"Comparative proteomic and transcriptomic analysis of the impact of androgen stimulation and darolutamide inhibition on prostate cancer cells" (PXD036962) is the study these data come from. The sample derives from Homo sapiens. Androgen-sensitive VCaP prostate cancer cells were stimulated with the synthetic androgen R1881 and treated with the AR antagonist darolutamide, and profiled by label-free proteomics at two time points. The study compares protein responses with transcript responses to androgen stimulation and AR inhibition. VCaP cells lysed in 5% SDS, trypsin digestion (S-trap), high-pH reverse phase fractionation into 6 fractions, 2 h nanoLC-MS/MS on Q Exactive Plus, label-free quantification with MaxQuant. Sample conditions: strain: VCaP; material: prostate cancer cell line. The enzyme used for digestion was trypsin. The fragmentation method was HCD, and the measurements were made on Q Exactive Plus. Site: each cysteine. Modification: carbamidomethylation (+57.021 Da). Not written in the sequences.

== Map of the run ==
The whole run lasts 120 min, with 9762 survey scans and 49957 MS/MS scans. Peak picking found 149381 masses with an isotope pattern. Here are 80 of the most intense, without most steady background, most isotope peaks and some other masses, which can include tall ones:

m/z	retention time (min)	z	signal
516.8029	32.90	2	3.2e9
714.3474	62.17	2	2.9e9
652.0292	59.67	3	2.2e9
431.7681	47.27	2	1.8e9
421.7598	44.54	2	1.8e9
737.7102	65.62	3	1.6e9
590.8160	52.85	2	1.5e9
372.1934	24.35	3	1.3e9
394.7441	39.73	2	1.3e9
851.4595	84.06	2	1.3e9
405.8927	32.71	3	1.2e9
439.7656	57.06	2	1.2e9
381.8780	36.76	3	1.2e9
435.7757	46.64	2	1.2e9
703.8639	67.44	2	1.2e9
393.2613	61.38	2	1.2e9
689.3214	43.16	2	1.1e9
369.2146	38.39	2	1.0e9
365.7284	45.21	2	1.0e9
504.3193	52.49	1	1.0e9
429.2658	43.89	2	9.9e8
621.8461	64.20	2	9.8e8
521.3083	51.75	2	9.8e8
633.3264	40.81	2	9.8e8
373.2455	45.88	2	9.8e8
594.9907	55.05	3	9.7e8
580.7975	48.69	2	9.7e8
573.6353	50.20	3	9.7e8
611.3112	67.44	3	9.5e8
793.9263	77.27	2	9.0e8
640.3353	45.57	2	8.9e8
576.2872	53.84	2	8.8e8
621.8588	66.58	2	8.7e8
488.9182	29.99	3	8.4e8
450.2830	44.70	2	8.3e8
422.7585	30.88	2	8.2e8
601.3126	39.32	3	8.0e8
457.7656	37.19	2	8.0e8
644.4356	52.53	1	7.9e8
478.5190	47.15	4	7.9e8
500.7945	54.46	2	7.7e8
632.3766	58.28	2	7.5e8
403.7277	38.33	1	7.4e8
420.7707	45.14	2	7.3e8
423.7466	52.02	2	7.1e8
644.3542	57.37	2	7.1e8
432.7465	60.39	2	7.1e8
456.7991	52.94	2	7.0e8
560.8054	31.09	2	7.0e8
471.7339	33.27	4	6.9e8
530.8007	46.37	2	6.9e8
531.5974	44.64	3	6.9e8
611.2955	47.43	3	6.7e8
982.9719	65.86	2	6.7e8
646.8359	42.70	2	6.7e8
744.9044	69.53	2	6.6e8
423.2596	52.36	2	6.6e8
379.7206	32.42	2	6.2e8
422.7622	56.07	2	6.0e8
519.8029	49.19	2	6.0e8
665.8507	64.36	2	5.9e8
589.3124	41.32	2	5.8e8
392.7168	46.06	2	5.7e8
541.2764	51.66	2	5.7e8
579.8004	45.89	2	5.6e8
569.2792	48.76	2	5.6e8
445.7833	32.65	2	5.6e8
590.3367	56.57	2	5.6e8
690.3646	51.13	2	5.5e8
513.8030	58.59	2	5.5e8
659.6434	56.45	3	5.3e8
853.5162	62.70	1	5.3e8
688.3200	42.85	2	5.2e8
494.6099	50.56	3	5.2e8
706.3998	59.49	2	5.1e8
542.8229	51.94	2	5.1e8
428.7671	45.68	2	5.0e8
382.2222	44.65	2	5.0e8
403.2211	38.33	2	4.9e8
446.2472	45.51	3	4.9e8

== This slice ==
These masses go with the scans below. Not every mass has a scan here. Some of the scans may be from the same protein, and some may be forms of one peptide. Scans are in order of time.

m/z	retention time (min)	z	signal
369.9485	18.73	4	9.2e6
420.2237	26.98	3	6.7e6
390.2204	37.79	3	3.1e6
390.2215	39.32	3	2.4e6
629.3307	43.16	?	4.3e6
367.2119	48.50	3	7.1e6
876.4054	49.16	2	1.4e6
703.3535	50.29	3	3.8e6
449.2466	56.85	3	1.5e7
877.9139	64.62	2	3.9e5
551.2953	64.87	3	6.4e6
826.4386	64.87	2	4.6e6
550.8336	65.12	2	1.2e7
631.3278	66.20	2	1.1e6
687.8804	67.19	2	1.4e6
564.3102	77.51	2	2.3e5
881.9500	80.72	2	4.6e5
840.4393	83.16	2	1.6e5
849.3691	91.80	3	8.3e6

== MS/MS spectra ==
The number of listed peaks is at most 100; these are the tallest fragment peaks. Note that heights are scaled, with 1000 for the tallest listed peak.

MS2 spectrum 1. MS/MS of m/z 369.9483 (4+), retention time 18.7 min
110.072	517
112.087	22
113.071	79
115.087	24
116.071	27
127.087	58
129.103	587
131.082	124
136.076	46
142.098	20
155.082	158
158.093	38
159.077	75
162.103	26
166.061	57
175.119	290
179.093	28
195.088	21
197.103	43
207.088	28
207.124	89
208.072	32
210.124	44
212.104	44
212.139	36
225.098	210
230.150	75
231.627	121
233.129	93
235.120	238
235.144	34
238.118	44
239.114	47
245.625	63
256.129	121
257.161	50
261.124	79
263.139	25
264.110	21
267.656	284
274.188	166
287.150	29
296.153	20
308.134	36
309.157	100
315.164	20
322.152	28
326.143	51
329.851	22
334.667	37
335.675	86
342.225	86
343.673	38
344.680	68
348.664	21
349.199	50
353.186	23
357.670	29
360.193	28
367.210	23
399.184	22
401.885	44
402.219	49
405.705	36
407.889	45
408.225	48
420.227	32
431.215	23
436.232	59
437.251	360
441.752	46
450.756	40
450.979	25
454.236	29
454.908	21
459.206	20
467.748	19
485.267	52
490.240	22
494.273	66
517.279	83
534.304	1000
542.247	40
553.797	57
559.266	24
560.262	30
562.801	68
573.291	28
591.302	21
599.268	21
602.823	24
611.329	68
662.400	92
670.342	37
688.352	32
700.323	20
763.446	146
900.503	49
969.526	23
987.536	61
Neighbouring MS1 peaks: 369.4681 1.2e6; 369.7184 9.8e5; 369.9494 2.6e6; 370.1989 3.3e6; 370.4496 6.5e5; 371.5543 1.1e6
Top candidate: PGTPHSHTKPYVR (prob. 0.99)
Protein: Large ribosomal subunit protein eL18 (RPL18, Q07020)
Peak labels: 110.072 [immonium H], 112.087 [immonium R-NH3], 127.087 [a2], 131.082 [int GT-CO], 136.076 [immonium Y], 155.082 [b2], 158.093 [y1-NH3], 159.077 [int GT], 175.119 [y1], 197.103 [int HS-CO], 207.088 [int HS-H2O], 207.124 [int PH-CO], 212.139 [int TK-H2O], 225.098 [int HS], 230.150 [int TK], 233.129 [int PY-CO], 235.120 [int PH], 235.144 [int YV-CO], 238.118 [b3-H2O], 239.114 [int HT], 245.625 [b5 2+], 256.129 [b3], 257.161 [y2-NH3], 261.124 [int PY], 263.139 [int YV], 267.656 [y4 2+], 274.188 [y2], 315.164 [b9 3+], 322.152 [int PHS], 329.851 [y8 3+], 348.664 [b7-H2O 2+], 349.199 [int HTK-H2O], 353.186 [b4], 357.670 [b7 2+], 360.193 [int PYV], 367.210 [int HTK], 399.184 [b8-H2O 2+], 407.889 [y10 3+], 408.225 [y10 3+ M+1], 420.227 [y3-NH3], 437.251 [y3], 441.752 [y7-H2O 2+], 450.756 [y7 2+], 485.267 [y8-H2O 2+], 490.240 [b5], 494.273 [y8 2+], 517.279 [y4-NH3], 534.304 [y4], 553.797 [y9-H2O 2+], 559.266 [b6-H2O], 560.262 [int PHSHT], 562.801 [y9 2+], 611.329 [y10 2+], 662.400 [y5], 688.352 [int PHSHTK], 763.446 [y6], 900.503 [y7], 969.526 [y8-H2O], 987.536 [y8]

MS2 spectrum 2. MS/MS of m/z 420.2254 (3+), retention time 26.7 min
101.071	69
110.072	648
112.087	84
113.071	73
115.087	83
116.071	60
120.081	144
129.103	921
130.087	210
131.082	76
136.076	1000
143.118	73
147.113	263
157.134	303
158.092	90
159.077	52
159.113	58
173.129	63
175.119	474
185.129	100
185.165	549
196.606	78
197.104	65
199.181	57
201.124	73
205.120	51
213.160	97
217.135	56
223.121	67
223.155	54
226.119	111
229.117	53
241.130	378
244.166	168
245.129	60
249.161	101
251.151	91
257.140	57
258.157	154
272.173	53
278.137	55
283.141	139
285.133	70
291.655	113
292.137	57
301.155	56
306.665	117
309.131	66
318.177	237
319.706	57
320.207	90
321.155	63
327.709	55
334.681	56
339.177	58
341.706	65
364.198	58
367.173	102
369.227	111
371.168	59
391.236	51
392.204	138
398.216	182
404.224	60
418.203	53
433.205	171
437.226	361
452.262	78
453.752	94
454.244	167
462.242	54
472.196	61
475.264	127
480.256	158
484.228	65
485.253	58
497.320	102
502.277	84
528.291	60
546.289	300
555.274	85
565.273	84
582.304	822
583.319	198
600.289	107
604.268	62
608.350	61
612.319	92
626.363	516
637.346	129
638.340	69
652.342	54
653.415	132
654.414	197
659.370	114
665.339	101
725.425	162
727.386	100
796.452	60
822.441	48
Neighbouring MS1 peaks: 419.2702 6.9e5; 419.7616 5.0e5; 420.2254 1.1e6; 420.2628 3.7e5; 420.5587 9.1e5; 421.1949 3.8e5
Top candidate: KGNHYILN[Deamidated]GNK (prob. 0.99)
Protein: Isovaleryl-CoA dehydrogenase, mitochondrial (IVD, P26440)
Peak labels: 110.072 [immonium H], 129.103 [y1-H2O], 130.087 [y1-NH3], 131.082 [y2 2+], 136.076 [immonium Y], 147.113 [y1], 272.173 [a3], 283.141 [b3-NH3], 292.137 [b5-NH3 2+], 309.131 [int GNH], 318.177 [y3], 433.205 [y4], 437.226 [b4], 462.242 [b8-H2O 2+], 472.196 [int GNHY], 480.256 [y8 2+], 546.289 [y5], 600.289 [b5], 659.370 [y6], 822.441 [y7]

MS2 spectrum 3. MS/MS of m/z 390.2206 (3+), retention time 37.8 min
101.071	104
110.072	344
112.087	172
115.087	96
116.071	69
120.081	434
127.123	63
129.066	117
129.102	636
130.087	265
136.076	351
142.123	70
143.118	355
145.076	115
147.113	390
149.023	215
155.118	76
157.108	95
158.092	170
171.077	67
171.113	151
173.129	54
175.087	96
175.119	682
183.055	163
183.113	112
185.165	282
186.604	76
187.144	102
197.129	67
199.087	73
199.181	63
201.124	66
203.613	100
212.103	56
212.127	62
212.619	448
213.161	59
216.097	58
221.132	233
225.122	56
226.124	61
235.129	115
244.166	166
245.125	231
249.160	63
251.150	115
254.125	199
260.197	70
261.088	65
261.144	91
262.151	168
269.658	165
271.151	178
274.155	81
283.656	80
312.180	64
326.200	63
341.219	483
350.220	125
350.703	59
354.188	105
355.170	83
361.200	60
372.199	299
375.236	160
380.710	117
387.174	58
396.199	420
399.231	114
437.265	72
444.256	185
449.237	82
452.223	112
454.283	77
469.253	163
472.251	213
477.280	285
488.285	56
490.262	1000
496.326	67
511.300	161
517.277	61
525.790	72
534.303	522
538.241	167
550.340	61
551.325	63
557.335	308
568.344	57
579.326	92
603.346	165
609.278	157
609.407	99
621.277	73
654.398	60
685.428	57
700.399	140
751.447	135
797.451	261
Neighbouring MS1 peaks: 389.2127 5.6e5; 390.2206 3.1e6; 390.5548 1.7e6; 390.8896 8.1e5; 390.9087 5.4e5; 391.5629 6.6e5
Top candidate: TNRPPLS[Formyl]LSR (prob. 0.90)
Protein: Large ribosomal subunit protein eL18 (RPL18, Q07020)
Peak labels: 112.087 [immonium R-NH3], 157.108 [y1-H2O], 158.092 [y1-NH3], 175.119 [y1], 186.604 [b3 2+], 216.097 [b2], 226.124 [b4-H2O 2+], 235.129 [b4 2+], 245.125 [y2-NH3], 262.151 [y2], 283.656 [b5 2+], 350.703 [y6 2+], 354.188 [b3-H2O], 355.170 [b3-NH3], 372.199 [b3], 375.236 [y3], 399.231 [y7 2+], 452.223 [b4-NH3], 469.253 [b4], 472.251 [y4-H2O], 477.280 [y8 2+], 490.262 [y4], 525.790 [y9-NH3 2+], 534.303 [y9 2+], 603.346 [y5], 700.399 [y6], 797.451 [y7]

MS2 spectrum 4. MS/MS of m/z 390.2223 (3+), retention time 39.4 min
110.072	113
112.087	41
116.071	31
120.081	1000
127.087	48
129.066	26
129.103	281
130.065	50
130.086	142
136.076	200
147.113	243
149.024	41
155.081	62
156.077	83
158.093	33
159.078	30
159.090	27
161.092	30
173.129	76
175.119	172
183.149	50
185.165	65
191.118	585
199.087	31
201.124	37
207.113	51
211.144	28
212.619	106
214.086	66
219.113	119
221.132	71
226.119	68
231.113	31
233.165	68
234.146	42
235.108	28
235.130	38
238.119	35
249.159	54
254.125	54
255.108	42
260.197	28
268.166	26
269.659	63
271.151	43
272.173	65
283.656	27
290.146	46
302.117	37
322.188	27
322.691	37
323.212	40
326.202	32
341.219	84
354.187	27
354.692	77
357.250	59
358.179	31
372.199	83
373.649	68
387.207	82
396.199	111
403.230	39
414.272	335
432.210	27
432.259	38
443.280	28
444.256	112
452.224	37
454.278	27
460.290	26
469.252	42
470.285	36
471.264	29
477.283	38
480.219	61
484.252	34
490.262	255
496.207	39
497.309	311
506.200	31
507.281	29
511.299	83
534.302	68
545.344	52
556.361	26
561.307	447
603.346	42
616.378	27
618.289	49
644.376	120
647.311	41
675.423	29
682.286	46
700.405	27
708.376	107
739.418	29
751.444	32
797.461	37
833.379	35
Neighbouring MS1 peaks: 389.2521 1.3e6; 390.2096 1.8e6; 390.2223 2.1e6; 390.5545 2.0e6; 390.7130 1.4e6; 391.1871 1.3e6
Top candidate: TNRPPLSLS[Formyl]R (prob. 0.40) or something else (prob. 0.60)
Protein: Large ribosomal subunit protein eL18 (RPL18, Q07020), if the peptide is right
Peak labels: 112.087 [immonium R-NH3], 158.093 [y1-NH3], 175.119 [y1], 235.130 [b4 2+], 283.656 [b5 2+], 290.146 [y2], 354.187 [b3-H2O], 372.199 [b3], 403.230 [y3], 452.224 [b4-NH3], 469.252 [b4], 477.283 [y8 2+], 490.262 [y4], 534.302 [y9 2+], 603.346 [y5], 700.405 [y6], 797.461 [y7]

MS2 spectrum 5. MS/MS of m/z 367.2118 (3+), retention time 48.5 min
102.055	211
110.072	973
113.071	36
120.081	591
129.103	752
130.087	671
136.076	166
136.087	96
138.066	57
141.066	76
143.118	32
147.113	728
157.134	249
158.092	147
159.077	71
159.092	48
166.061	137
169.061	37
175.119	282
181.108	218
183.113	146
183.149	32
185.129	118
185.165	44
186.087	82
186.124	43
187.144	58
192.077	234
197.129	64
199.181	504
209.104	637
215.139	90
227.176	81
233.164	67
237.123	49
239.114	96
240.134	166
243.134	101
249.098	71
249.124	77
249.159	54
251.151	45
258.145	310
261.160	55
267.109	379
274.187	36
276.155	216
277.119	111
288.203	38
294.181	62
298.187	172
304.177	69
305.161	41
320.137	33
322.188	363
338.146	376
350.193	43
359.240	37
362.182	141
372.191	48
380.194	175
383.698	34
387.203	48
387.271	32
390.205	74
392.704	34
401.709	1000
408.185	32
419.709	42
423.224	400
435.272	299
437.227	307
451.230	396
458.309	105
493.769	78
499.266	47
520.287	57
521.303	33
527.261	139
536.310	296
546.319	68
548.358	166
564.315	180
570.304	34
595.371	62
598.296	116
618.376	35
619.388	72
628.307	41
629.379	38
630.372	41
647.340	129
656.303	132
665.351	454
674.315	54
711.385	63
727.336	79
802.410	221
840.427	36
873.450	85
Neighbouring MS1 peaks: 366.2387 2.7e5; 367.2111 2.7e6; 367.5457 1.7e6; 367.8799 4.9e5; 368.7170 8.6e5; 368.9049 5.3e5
Top candidate: LLAHEIFEK (prob. 0.99)
Protein: ATP-dependent RNA helicase SUPV3L1, mitochondrial (SUPV3L1, Q8IYB8)
Peak labels: 102.055 [immonium E], 110.072 [immonium H], 120.081 [immonium F], 129.103 [y1-H2O], 130.087 [y1-NH3], 147.113 [y1], 157.134 [int LA-CO], 181.108 [int AH-CO], 185.129 [int LA], 199.181 [a2], 209.104 [int AH], 215.139 [int EI-CO], 227.176 [b2], 233.164 [int IF-CO], 239.114 [int HE-CO], 243.134 [int EI], 249.098 [int HE-H2O], 249.124 [int FE-CO], 258.145 [y2-H2O], 261.160 [int IF], 267.109 [int HE], 276.155 [y2], 277.119 [int FE], 320.137 [int AHE-H2O], 322.188 [int LAH], 338.146 [int AHE], 362.182 [int HEI-H2O], 372.191 [int EIF-H2O], 380.194 [int HEI], 390.205 [int EIF], 392.704 [y6-H2O 2+], 401.709 [y6 2+], 423.224 [y3], 435.272 [b4], 437.227 [y7 2+], 451.230 [int LAHE], 493.769 [y8 2+], 527.261 [int HEIF], 536.310 [y4], 564.315 [b5], 647.340 [y5-H2O], 665.351 [y5], 802.410 [y6], 873.450 [y7]

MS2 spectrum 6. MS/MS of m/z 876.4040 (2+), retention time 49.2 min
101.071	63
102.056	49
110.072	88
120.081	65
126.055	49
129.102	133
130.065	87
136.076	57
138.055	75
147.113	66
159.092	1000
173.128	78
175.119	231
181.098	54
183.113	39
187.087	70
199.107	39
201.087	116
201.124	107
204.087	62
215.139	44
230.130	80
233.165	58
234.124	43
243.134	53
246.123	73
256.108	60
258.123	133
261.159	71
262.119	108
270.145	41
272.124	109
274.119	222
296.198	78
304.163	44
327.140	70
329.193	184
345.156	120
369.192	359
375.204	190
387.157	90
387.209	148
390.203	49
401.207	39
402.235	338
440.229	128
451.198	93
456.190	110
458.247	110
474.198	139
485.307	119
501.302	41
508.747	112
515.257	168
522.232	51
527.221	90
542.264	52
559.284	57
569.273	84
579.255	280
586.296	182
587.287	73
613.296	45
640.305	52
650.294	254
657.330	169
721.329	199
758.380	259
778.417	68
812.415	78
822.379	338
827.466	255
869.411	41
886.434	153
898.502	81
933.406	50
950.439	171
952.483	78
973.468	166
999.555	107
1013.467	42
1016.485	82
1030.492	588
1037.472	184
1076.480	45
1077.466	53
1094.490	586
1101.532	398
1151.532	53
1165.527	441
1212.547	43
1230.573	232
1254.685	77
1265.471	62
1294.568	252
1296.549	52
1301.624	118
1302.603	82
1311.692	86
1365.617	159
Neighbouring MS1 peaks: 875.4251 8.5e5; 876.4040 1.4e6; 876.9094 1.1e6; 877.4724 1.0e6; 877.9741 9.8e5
Top candidate: [Formyl]-AMEARAMEVRGM[Oxidation]EAR (prob. 0.25) or something else (prob. 0.75)
Protein: Cleavage stimulation factor subunit 2 (CSTF2, P33240), if the peptide is right
Peak labels: 102.056 [immonium E], 175.119 [y1], 375.204 [y3], 515.257 [y5-CH4SO], 522.232 [y4], 579.255 [y5], 587.287 [b10 2+], 1076.480 [y9-H2O], 1077.466 [y9-NH3], 1094.490 [y9], 1165.527 [y10], 1212.547 [b11-H2O], 1230.573 [b11]

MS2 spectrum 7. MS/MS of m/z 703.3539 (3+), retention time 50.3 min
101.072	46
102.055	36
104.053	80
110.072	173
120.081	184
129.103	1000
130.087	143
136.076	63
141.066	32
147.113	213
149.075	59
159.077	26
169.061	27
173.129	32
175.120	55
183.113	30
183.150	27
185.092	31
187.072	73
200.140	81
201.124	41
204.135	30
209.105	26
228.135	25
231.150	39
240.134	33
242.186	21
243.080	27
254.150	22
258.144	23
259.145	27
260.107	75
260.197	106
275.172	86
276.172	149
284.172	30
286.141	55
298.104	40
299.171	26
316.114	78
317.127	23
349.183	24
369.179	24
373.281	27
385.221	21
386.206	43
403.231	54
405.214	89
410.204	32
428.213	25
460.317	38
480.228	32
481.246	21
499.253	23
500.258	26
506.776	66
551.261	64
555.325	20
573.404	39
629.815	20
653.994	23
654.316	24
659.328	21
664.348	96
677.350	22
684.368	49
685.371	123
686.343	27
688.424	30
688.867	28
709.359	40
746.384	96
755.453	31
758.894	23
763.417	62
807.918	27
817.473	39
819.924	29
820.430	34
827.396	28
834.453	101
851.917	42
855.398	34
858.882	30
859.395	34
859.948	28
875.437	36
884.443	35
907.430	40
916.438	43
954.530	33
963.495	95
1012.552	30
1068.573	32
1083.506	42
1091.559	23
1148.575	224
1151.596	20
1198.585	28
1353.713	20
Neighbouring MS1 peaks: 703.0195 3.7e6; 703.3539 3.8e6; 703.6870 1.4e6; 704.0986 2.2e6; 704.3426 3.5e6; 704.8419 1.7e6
Top candidate: FKEGEVTTM[Oxidation]NHEDLSLLK at M+1 (prob. 0.99)
Protein: ATP-dependent RNA helicase SUPV3L1, mitochondrial (SUPV3L1, Q8IYB8)
Peak labels: 102.055 [immonium E], 104.053 [immonium M], 110.072 [immonium H], 120.081 [immonium F], 129.103 [y1-H2O], 130.087 [y1-NH3], 147.113 [y1], 242.186 [y2-H2O], 259.145 [b2-NH3], 260.197 [y2], 276.172 [b2], 286.141 [int GEV], 298.104 [int EGE-H2O], 316.114 [int EGE], 373.281 [y3], 405.214 [b3], 460.317 [y4], 573.404 [y5], 653.994 [y17 3+], 688.424 [y6], 709.359 [y12 2+], 758.894 [y13 2+], 817.473 [y7], 819.924 [y15-CH4SO 2+], 820.430 [y15-CH4SO 2+ M+1], 851.917 [y15 2+], 858.882 [b15-H2O 2+], 884.443 [y16-CH4SO 2+], 907.430 [y16-H2O 2+], 916.438 [y16 2+], 954.530 [y8], 1068.573 [y9], 1198.585 [y10-NH3], 1353.713 [y12-CH4SO]

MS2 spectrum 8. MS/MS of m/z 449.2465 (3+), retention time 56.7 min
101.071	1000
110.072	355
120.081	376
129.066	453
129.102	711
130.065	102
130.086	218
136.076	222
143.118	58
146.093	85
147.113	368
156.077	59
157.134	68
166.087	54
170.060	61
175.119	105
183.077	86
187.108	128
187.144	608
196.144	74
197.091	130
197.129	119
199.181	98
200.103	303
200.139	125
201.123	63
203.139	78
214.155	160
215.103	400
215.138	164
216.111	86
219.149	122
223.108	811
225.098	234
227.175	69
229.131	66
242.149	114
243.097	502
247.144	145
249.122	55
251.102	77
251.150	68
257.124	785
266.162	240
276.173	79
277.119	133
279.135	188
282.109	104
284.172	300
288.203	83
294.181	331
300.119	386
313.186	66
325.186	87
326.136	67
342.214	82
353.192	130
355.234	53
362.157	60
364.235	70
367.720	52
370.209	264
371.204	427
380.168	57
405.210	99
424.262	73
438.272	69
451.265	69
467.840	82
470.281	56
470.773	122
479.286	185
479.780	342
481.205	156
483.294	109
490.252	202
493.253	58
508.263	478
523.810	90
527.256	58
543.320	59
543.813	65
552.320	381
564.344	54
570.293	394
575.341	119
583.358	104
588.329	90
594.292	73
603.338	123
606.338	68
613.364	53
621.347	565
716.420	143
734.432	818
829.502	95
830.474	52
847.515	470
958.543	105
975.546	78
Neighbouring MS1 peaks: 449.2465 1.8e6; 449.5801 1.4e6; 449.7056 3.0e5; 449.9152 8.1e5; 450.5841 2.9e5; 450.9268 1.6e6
Top candidate: [Formyl]-DVGAQILLHSHK (prob. 0.85) or something else (prob. 0.15)
Protein: Cytosolic non-specific dipeptidase (CNDP2, Q96KP4)
Peak labels: 101.071 [immonium Q], 110.072 [immonium H], 129.102 [y1-H2O], 130.086 [y1-NH3], 147.113 [y1], 215.103 [a2], 243.097 [b2], 257.124 [int GAQ], 266.162 [y2-H2O], 282.109 [b3-H2O], 284.172 [y2], 300.119 [b3], 313.186 [int AQI], 353.192 [y3-H2O], 355.234 [int QIL], 362.157 [int HSH], 364.235 [int LLH], 367.720 [y6 2+], 370.209 [int GAQI], 371.204 [y3], 424.262 [y7 2+], 451.265 [int LLHS], 479.286 [y8-H2O 2+], 479.780 [y8-NH3 2+], 481.205 [b5-H2O], 490.252 [y4-H2O], 508.263 [y4], 523.810 [y9 2+], 543.320 [y10-H2O 2+], 552.320 [y10 2+], 594.292 [b6-H2O], 603.338 [y5-H2O], 621.347 [y5], 716.420 [y6-H2O], 734.432 [y6], 829.502 [y7-H2O], 847.515 [y7], 958.543 [y8-NH3]

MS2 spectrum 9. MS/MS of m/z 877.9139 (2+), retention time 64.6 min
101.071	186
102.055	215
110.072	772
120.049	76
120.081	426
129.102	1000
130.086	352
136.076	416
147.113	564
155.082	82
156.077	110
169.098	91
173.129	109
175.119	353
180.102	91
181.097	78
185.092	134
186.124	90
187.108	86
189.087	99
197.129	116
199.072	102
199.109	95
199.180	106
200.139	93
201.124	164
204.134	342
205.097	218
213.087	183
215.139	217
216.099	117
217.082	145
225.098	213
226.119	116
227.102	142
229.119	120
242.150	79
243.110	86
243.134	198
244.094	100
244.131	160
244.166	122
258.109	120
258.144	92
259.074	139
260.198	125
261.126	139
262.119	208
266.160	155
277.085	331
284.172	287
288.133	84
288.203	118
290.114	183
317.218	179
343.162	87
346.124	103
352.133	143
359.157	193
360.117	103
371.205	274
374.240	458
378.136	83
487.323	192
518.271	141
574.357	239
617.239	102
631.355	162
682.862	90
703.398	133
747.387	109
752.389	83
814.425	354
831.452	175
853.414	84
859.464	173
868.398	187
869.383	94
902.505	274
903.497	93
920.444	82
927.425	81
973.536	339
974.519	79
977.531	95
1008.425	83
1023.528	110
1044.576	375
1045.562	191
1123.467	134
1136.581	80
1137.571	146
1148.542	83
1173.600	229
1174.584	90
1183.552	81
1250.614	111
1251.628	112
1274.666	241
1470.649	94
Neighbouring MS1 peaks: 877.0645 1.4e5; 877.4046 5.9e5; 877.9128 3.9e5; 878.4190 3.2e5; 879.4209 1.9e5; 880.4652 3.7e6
Top candidate: GFM[Oxidation]ETEAAAQESLGLGK (prob. 0.90)
Protein: Liprin-alpha-2 (PPFIA2, O75334)
Peak labels: 101.071 [immonium Q], 102.055 [immonium E], 120.081 [immonium F], 129.102 [y1-H2O], 130.086 [y1-NH3], 147.113 [y1], 186.124 [y2-H2O], 187.108 [y2-NH3], 204.134 [y2], 205.097 [b2], 258.144 [int SLG], 288.133 [b3-CH4SO], 317.218 [y3], 343.162 [int EAAA], 352.133 [b3], 374.240 [y4], 378.136 [int M[Oxidation]ET], 487.323 [y5], 574.357 [y6], 703.398 [y7], 814.425 [y8-NH3], 831.452 [y8], 902.505 [y9], 973.536 [y10], 1044.576 [y11], 1173.600 [y12], 1274.666 [y13]
Looks chimeric with: KDDEENYLDLFSHK, 2+, precursor 876.91. Ions: 244.131 [b2], 284.172 [y2], 359.157 [b3], 371.205 [y3], 518.271 [y4], 617.239 [b5], 631.355 [y5], 859.464 [y7], 1136.581 [y9]

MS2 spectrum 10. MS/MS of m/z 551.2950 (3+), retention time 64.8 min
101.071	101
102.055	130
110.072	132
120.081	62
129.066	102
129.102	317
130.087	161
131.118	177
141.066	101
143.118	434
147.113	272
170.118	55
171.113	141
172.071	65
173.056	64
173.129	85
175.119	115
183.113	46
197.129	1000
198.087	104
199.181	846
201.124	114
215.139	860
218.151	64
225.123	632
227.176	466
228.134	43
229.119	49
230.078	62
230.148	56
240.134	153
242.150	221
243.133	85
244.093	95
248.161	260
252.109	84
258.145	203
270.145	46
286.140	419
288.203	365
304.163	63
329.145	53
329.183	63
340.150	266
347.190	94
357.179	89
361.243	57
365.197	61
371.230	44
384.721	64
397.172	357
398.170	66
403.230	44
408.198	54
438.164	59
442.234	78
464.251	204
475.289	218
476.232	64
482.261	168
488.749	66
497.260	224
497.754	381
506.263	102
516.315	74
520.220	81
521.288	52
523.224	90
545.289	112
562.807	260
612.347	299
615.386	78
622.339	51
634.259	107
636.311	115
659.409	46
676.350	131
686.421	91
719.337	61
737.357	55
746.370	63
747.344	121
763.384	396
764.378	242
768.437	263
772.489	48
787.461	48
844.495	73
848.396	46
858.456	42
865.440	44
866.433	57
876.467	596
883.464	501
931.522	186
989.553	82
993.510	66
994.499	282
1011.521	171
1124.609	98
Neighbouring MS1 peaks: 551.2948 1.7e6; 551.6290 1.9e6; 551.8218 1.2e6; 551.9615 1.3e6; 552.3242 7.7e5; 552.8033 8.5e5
Top candidate: ELDGIIQDGVHNITK (prob. 0.99)
Protein: ATP-dependent RNA helicase SUPV3L1, mitochondrial (SUPV3L1, Q8IYB8)
Peak labels: 101.071 [immonium Q], 102.055 [a1], 110.072 [immonium H], 129.102 [y1-H2O], 130.087 [y1-NH3], 147.113 [y1], 215.139 [a2], 225.123 [b2-H2O], 230.148 [y2-H2O], 243.133 [b2], 248.161 [y2], 286.140 [int LDG], 329.183 [int NIT], 340.150 [b3-H2O], 357.179 [int IQD], 361.243 [y3], 384.721 [y7 2+], 397.172 [b4-H2O], 408.198 [int GVHN], 442.234 [y8 2+], 475.289 [y4], 497.260 [y9-H2O 2+], 497.754 [y9-NH3 2+], 506.263 [y9 2+], 545.289 [prec-H2O 3+], 562.807 [y10 2+], 612.347 [y5], 768.437 [y7], 866.433 [b8-H2O], 883.464 [y8], 993.510 [y9-H2O], 994.499 [y9-NH3], 1011.521 [y9], 1124.609 [y10]
Looks chimeric with: GLSGTAVLDLR, 2+, precursor 551.32. Ions: 171.113 [b2], 175.119 [y1], 258.145 [b3], 288.203 [y2], 403.230 [y3], 516.315 [y4], 615.386 [y5], 686.421 [y6], 844.495 [y8], 931.522 [y9]

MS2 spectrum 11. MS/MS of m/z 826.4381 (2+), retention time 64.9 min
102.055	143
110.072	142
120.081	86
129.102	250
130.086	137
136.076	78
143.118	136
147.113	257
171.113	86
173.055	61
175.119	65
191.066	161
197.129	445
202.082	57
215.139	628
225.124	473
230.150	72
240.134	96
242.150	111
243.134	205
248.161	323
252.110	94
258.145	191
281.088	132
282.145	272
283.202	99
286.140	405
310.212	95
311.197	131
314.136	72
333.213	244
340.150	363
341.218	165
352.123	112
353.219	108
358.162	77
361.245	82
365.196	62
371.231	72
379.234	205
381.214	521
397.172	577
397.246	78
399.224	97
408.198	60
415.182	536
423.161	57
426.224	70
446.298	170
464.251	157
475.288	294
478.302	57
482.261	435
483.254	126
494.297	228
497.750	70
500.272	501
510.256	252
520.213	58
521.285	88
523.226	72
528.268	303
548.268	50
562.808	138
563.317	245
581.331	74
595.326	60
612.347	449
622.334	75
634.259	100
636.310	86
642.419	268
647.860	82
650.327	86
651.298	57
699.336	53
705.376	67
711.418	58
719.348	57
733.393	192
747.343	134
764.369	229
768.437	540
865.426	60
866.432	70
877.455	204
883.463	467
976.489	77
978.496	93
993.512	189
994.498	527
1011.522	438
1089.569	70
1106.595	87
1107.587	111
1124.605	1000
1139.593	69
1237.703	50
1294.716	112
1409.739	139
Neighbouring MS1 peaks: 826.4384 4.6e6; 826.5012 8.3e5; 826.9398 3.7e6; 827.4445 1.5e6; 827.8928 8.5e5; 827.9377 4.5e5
Same neutral mass as scan 10, at another charge and at about the same time. The peaks in common include scan 10's y3, y4, y5, y7, y8, y9, y10 and y10 2+.
Top candidate: ELDGIIQDGVHNITK (prob. 0.99)
Protein: ATP-dependent RNA helicase SUPV3L1, mitochondrial (SUPV3L1, Q8IYB8)
Peak labels: 102.055 [a1], 110.072 [immonium H], 129.102 [y1-H2O], 130.086 [y1-NH3], 143.118 [int GI-CO], 147.113 [y1], 171.113 [int GI], 173.055 [int DG], 215.139 [a2], 225.124 [b2-H2O], 230.150 [y2-H2O], 242.150 [int IQ], 243.134 [b2], 248.161 [y2], 252.110 [int HN], 286.140 [int LDG], 340.150 [b3-H2O], 358.162 [b3], 361.245 [y3], 365.196 [int HNI], 397.172 [b4-H2O], 399.224 [int LDGI], 408.198 [int GVHN], 415.182 [b4], 475.288 [y4], 497.750 [y9-NH3 2+], 500.272 [a5], 510.256 [b5-H2O], 528.268 [b5], 562.808 [y10 2+], 595.326 [y5-NH3], 612.347 [y5], 647.860 [y12 2+], 705.376 [y13 2+], 711.418 [y6], 768.437 [y7], 866.432 [b8-H2O], 883.463 [y8], 993.512 [y9-H2O], 994.498 [y9-NH3], 1011.522 [y9], 1106.595 [y10-H2O], 1107.587 [y10-NH3], 1124.605 [y10], 1294.716 [y12], 1409.739 [y13]

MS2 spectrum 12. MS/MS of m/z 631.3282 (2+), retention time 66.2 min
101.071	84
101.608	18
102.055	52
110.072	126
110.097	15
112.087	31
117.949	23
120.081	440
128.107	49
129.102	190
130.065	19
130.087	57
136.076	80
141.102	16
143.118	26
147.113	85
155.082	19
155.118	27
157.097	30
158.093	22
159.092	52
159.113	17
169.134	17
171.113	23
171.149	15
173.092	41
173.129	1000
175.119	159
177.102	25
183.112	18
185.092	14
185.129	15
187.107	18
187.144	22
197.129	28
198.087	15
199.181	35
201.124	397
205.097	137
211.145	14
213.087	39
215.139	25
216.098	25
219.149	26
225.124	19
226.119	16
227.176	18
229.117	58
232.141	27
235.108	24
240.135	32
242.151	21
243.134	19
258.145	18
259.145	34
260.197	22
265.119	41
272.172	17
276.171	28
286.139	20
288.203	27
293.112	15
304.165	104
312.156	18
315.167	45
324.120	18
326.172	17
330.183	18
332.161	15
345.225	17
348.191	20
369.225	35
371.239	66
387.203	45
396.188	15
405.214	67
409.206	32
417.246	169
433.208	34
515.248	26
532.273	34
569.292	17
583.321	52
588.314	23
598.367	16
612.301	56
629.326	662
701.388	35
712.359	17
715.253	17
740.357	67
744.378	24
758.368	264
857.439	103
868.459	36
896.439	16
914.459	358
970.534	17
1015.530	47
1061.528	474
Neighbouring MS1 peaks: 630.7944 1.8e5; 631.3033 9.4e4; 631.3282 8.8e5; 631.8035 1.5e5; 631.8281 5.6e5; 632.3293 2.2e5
Top candidate: TVFGVEPDLT[Formyl]R (prob. 0.90)
Protein: Cytosolic non-specific dipeptidase (CNDP2, Q96KP4)
Peak labels: 102.055 [immonium E], 112.087 [immonium R-NH3], 120.081 [immonium F], 129.102 [int GV-CO], 157.097 [int GV], 158.093 [y1-NH3], 173.129 [a2], 175.119 [y1], 177.102 [int FG-CO], 183.112 [b2-H2O], 185.092 [int PD-CO], 201.124 [b2], 205.097 [int FG], 213.087 [int PD], 215.139 [int LT[Formyl]-CO], 225.124 [int LT[Formyl]-H2O], 229.117 [int VE], 243.134 [int LT[Formyl]], 286.139 [int GVE], 304.165 [y2], 315.167 [y5 2+], 326.172 [int VEP], 330.183 [b3-H2O], 348.191 [b3], 387.203 [b4-H2O], 405.214 [b4], 417.246 [y3], 433.208 [int FGVE], 515.248 [y4-NH3], 532.273 [y4], 612.301 [y5-NH3], 629.326 [y5], 740.357 [y6-H2O], 758.368 [y6], 857.439 [y7], 914.459 [y8], 1061.528 [y9]

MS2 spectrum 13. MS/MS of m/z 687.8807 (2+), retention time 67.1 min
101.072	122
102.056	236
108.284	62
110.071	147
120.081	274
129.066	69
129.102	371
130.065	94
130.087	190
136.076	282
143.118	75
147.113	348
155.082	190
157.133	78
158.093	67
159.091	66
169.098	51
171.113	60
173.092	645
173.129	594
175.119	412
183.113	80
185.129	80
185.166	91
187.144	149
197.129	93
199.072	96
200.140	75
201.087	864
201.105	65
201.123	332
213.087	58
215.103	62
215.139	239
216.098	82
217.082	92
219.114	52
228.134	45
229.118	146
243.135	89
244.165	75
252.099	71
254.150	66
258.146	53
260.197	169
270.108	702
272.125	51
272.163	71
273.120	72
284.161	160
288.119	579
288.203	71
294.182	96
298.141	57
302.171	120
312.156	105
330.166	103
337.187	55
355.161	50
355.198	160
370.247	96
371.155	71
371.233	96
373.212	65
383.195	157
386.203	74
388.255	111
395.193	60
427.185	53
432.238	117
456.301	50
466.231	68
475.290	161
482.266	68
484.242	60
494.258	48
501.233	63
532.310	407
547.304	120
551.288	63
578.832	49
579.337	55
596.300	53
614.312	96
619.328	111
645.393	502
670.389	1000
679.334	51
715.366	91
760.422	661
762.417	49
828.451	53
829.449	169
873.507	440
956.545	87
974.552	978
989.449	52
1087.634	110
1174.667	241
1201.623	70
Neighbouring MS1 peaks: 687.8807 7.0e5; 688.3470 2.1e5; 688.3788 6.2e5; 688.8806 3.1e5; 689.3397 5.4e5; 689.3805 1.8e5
Top candidate: AESITLDLGSQIK (prob. 0.99)
Protein: Tumor necrosis factor alpha-induced protein 2 (TNFAIP2, Q03169)
Peak labels: 101.072 [immonium Q], 102.056 [immonium E], 129.102 [y1-H2O], 130.087 [y1-NH3], 143.118 [int LG-CO], 147.113 [y1], 171.113 [int LG], 173.092 [a2], 173.129 [int SI-CO], 183.113 [int SI-H2O], 187.144 [int IT-CO], 197.129 [int IT-H2O], 199.072 [int ES-H2O], 201.087 [b2], 201.123 [int SI], 215.139 [int IT], 216.098 [int SQ], 217.082 [int ES], 229.118 [int LD], 258.146 [int LGS], 260.197 [y2], 270.108 [b3-H2O], 273.120 [int GSQ], 284.161 [int SIT-H2O], 288.119 [b3], 302.171 [int SIT], 312.156 [int ESI-H2O], 330.166 [int ESI], 370.247 [y3-H2O], 371.233 [y3-NH3], 383.195 [b4-H2O], 386.203 [int LGSQ], 388.255 [y3], 475.290 [y4], 484.242 [b5-H2O], 532.310 [y5], 578.832 [y11-H2O 2+], 579.337 [y11-H2O 2+ M+1], 645.393 [y6], 760.422 [y7], 873.507 [y8], 956.545 [y9-H2O], 974.552 [y9], 1087.634 [y10], 1174.667 [y11]

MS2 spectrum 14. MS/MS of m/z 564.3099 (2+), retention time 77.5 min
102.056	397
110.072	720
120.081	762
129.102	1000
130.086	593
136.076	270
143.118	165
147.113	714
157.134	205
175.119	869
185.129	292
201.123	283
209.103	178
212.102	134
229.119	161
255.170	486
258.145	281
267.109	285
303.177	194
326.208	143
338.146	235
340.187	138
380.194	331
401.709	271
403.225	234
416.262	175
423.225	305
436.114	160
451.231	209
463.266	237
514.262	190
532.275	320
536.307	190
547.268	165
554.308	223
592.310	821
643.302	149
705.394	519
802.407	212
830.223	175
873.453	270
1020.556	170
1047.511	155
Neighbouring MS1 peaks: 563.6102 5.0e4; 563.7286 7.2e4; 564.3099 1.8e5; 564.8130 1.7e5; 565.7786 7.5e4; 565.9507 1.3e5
Against scan 5, this peptide measures about 27.99 Da heavier. Recurring here: scan 5's y1, y3, y4, y6, y6 2+ and y7. Shifted by that mass: scan 5's b2 to 255.170, b4 to 463.266, b5 to 592.310.
Top candidate: [Formyl]-LLAHEIFEK (prob. 0.90)
Protein: ATP-dependent RNA helicase SUPV3L1, mitochondrial (SUPV3L1, Q8IYB8)
Peak labels: 102.056 [immonium E], 110.072 [immonium H], 120.081 [immonium F], 129.102 [y1-H2O], 130.086 [y1-NH3], 147.113 [y1], 157.134 [int LA-CO], 185.129 [int LA], 209.103 [int AH], 255.170 [b2], 258.145 [y2-H2O], 267.109 [int HE], 326.208 [b3], 338.146 [int AHE], 380.194 [int HEI], 401.709 [y6 2+], 423.225 [y3], 451.231 [int LAHE], 463.266 [b4], 536.307 [y4], 592.310 [b5], 705.394 [b6], 802.407 [y6], 873.453 [y7]

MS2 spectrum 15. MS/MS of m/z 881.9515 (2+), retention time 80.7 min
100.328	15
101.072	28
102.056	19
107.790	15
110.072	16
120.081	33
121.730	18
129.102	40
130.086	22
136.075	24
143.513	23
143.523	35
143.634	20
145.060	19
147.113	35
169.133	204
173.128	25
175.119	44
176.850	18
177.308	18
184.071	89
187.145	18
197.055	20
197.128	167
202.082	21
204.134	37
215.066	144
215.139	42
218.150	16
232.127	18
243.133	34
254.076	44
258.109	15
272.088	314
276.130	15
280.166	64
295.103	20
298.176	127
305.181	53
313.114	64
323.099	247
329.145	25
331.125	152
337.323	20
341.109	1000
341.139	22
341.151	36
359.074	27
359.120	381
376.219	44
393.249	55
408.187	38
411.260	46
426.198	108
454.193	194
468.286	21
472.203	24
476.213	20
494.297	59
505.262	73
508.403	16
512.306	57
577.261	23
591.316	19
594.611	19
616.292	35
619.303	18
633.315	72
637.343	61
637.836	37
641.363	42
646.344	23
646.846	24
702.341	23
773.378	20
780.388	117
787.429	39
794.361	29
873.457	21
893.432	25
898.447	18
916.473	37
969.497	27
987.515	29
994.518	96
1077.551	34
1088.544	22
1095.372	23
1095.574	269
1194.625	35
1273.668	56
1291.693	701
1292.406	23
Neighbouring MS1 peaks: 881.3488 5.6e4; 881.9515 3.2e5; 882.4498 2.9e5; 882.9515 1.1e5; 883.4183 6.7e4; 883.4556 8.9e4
Top candidate: [Formyl]-EGGSIPVTLTFQEATGK (prob. 0.90)
Protein: Cytosolic non-specific dipeptidase (CNDP2, Q96KP4)
Peak labels: 101.072 [immonium Q], 102.056 [immonium E], 120.081 [immonium F], 129.102 [y1-H2O], 130.086 [y1-NH3], 145.060 [int GS], 147.113 [y1], 169.133 [int PV-CO], 184.071 [int GGS-H2O], 187.145 [int TL-CO], 197.055 [b2-H2O], 197.128 [int PV], 202.082 [int GGS], 204.134 [y2], 215.066 [b2], 215.139 [int TL], 254.076 [b3-H2O], 258.109 [int QE], 272.088 [b3], 280.166 [int SIP-H2O], 298.176 [int SIP], 305.181 [y3], 329.145 [int QEA], 331.125 [a4], 341.109 [b4-H2O], 359.120 [b4], 376.219 [y4], 411.260 [int IPVT], 454.193 [b5-H2O], 472.203 [b5], 476.213 [int FQEA], 505.262 [y5], 512.306 [int PVTLT], 616.292 [y6-NH3], 633.315 [y6], 637.343 [y12-H2O 2+], 637.836 [y12-NH3 2+], 646.344 [y12 2+], 646.846 [y12 2+ M+1], 780.388 [y7], 994.518 [y9], 1077.551 [y10-H2O], 1095.574 [y10], 1194.625 [y11], 1273.668 [y12-H2O], 1291.693 [y12]

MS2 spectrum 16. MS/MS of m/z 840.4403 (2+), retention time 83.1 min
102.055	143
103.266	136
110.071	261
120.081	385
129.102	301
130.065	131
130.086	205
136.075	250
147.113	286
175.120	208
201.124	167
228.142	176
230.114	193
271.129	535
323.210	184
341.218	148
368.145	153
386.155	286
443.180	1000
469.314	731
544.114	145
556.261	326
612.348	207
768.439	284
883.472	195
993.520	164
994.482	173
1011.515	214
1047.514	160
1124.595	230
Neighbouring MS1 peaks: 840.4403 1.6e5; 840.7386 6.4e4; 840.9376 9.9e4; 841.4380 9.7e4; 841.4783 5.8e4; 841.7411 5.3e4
Against scan 10, the neutral mass is about 28.00 Da heavier. The peaks in common include that scan's y1, y5, y7, y8, y9 and y10. Moved by the same mass: scan 10's b2 to 271.129.
Top candidate: [Formyl]-ELDGIIQDGVHNITK (prob. 0.90)
Protein: ATP-dependent RNA helicase SUPV3L1, mitochondrial (SUPV3L1, Q8IYB8)
Peak labels: 102.055 [immonium E], 110.071 [immonium H], 129.102 [y1-H2O], 130.086 [y1-NH3], 147.113 [y1], 271.129 [b2], 368.145 [b3-H2O], 386.155 [b3], 443.180 [b4], 556.261 [b5], 612.348 [y5], 768.439 [y7], 883.472 [y8], 993.520 [y9-H2O], 994.482 [y9-NH3], 1011.515 [y9], 1124.595 [y10]

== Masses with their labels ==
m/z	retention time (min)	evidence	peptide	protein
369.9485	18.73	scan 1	PGTPHSHTKPYVR	RPL18
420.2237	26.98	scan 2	KGNHYILN[Deamidated]GNK	IVD
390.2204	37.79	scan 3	TNRPPLS[Formyl]LSR	RPL18
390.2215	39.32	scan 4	TNRPPLSLS[Formyl]R (only a guess)	RPL18, if the peptide is right
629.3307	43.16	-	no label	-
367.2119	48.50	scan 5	LLAHEIFEK	SUPV3L1
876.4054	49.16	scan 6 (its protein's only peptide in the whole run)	[Formyl]-AMEARAMEVRGM[Oxidation]EAR (only a guess)	CSTF2, if the peptide is right (rests on one peptide)
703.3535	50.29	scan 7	FKEGEVTTM[Oxidation]NHEDLSLLK at M+1	SUPV3L1
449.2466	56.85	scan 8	[Formyl]-DVGAQILLHSHK	CNDP2
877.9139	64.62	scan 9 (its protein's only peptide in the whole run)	GFM[Oxidation]ETEAAAQESLGLGK	PPFIA2 (rests on one peptide)
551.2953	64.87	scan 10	ELDGIIQDGVHNITK	SUPV3L1
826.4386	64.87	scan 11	ELDGIIQDGVHNITK	SUPV3L1
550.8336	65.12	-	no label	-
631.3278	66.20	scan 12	TVFGVEPDLT[Formyl]R	CNDP2
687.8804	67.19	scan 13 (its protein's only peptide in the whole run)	AESITLDLGSQIK	TNFAIP2 (rests on one peptide)
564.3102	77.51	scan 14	[Formyl]-LLAHEIFEK	SUPV3L1
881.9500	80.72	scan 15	[Formyl]-EGGSIPVTLTFQEATGK	CNDP2
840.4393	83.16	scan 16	[Formyl]-ELDGIIQDGVHNITK	SUPV3L1
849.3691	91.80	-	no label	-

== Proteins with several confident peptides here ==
- Scans 1 and 3: 2 peptides of Large ribosomal subunit protein eL18 (RPL18, Q07020). These scans cover residues 56-65 and 156-168 of its 188 residues. Scan 4 may belong here too.
- Scans 5, 7, 10, 11, 14 and 16: 3 peptides of ATP-dependent RNA helicase SUPV3L1, mitochondrial (SUPV3L1, Q8IYB8). These scans cover residues 235-243, 478-495 and 661-675 of its 786 residues.
- Scans 8, 12 and 15: 3 peptides of Cytosolic non-specific dipeptidase (CNDP2, Q96KP4). These scans cover residues 290-301 and 403-430 of its 475 residues.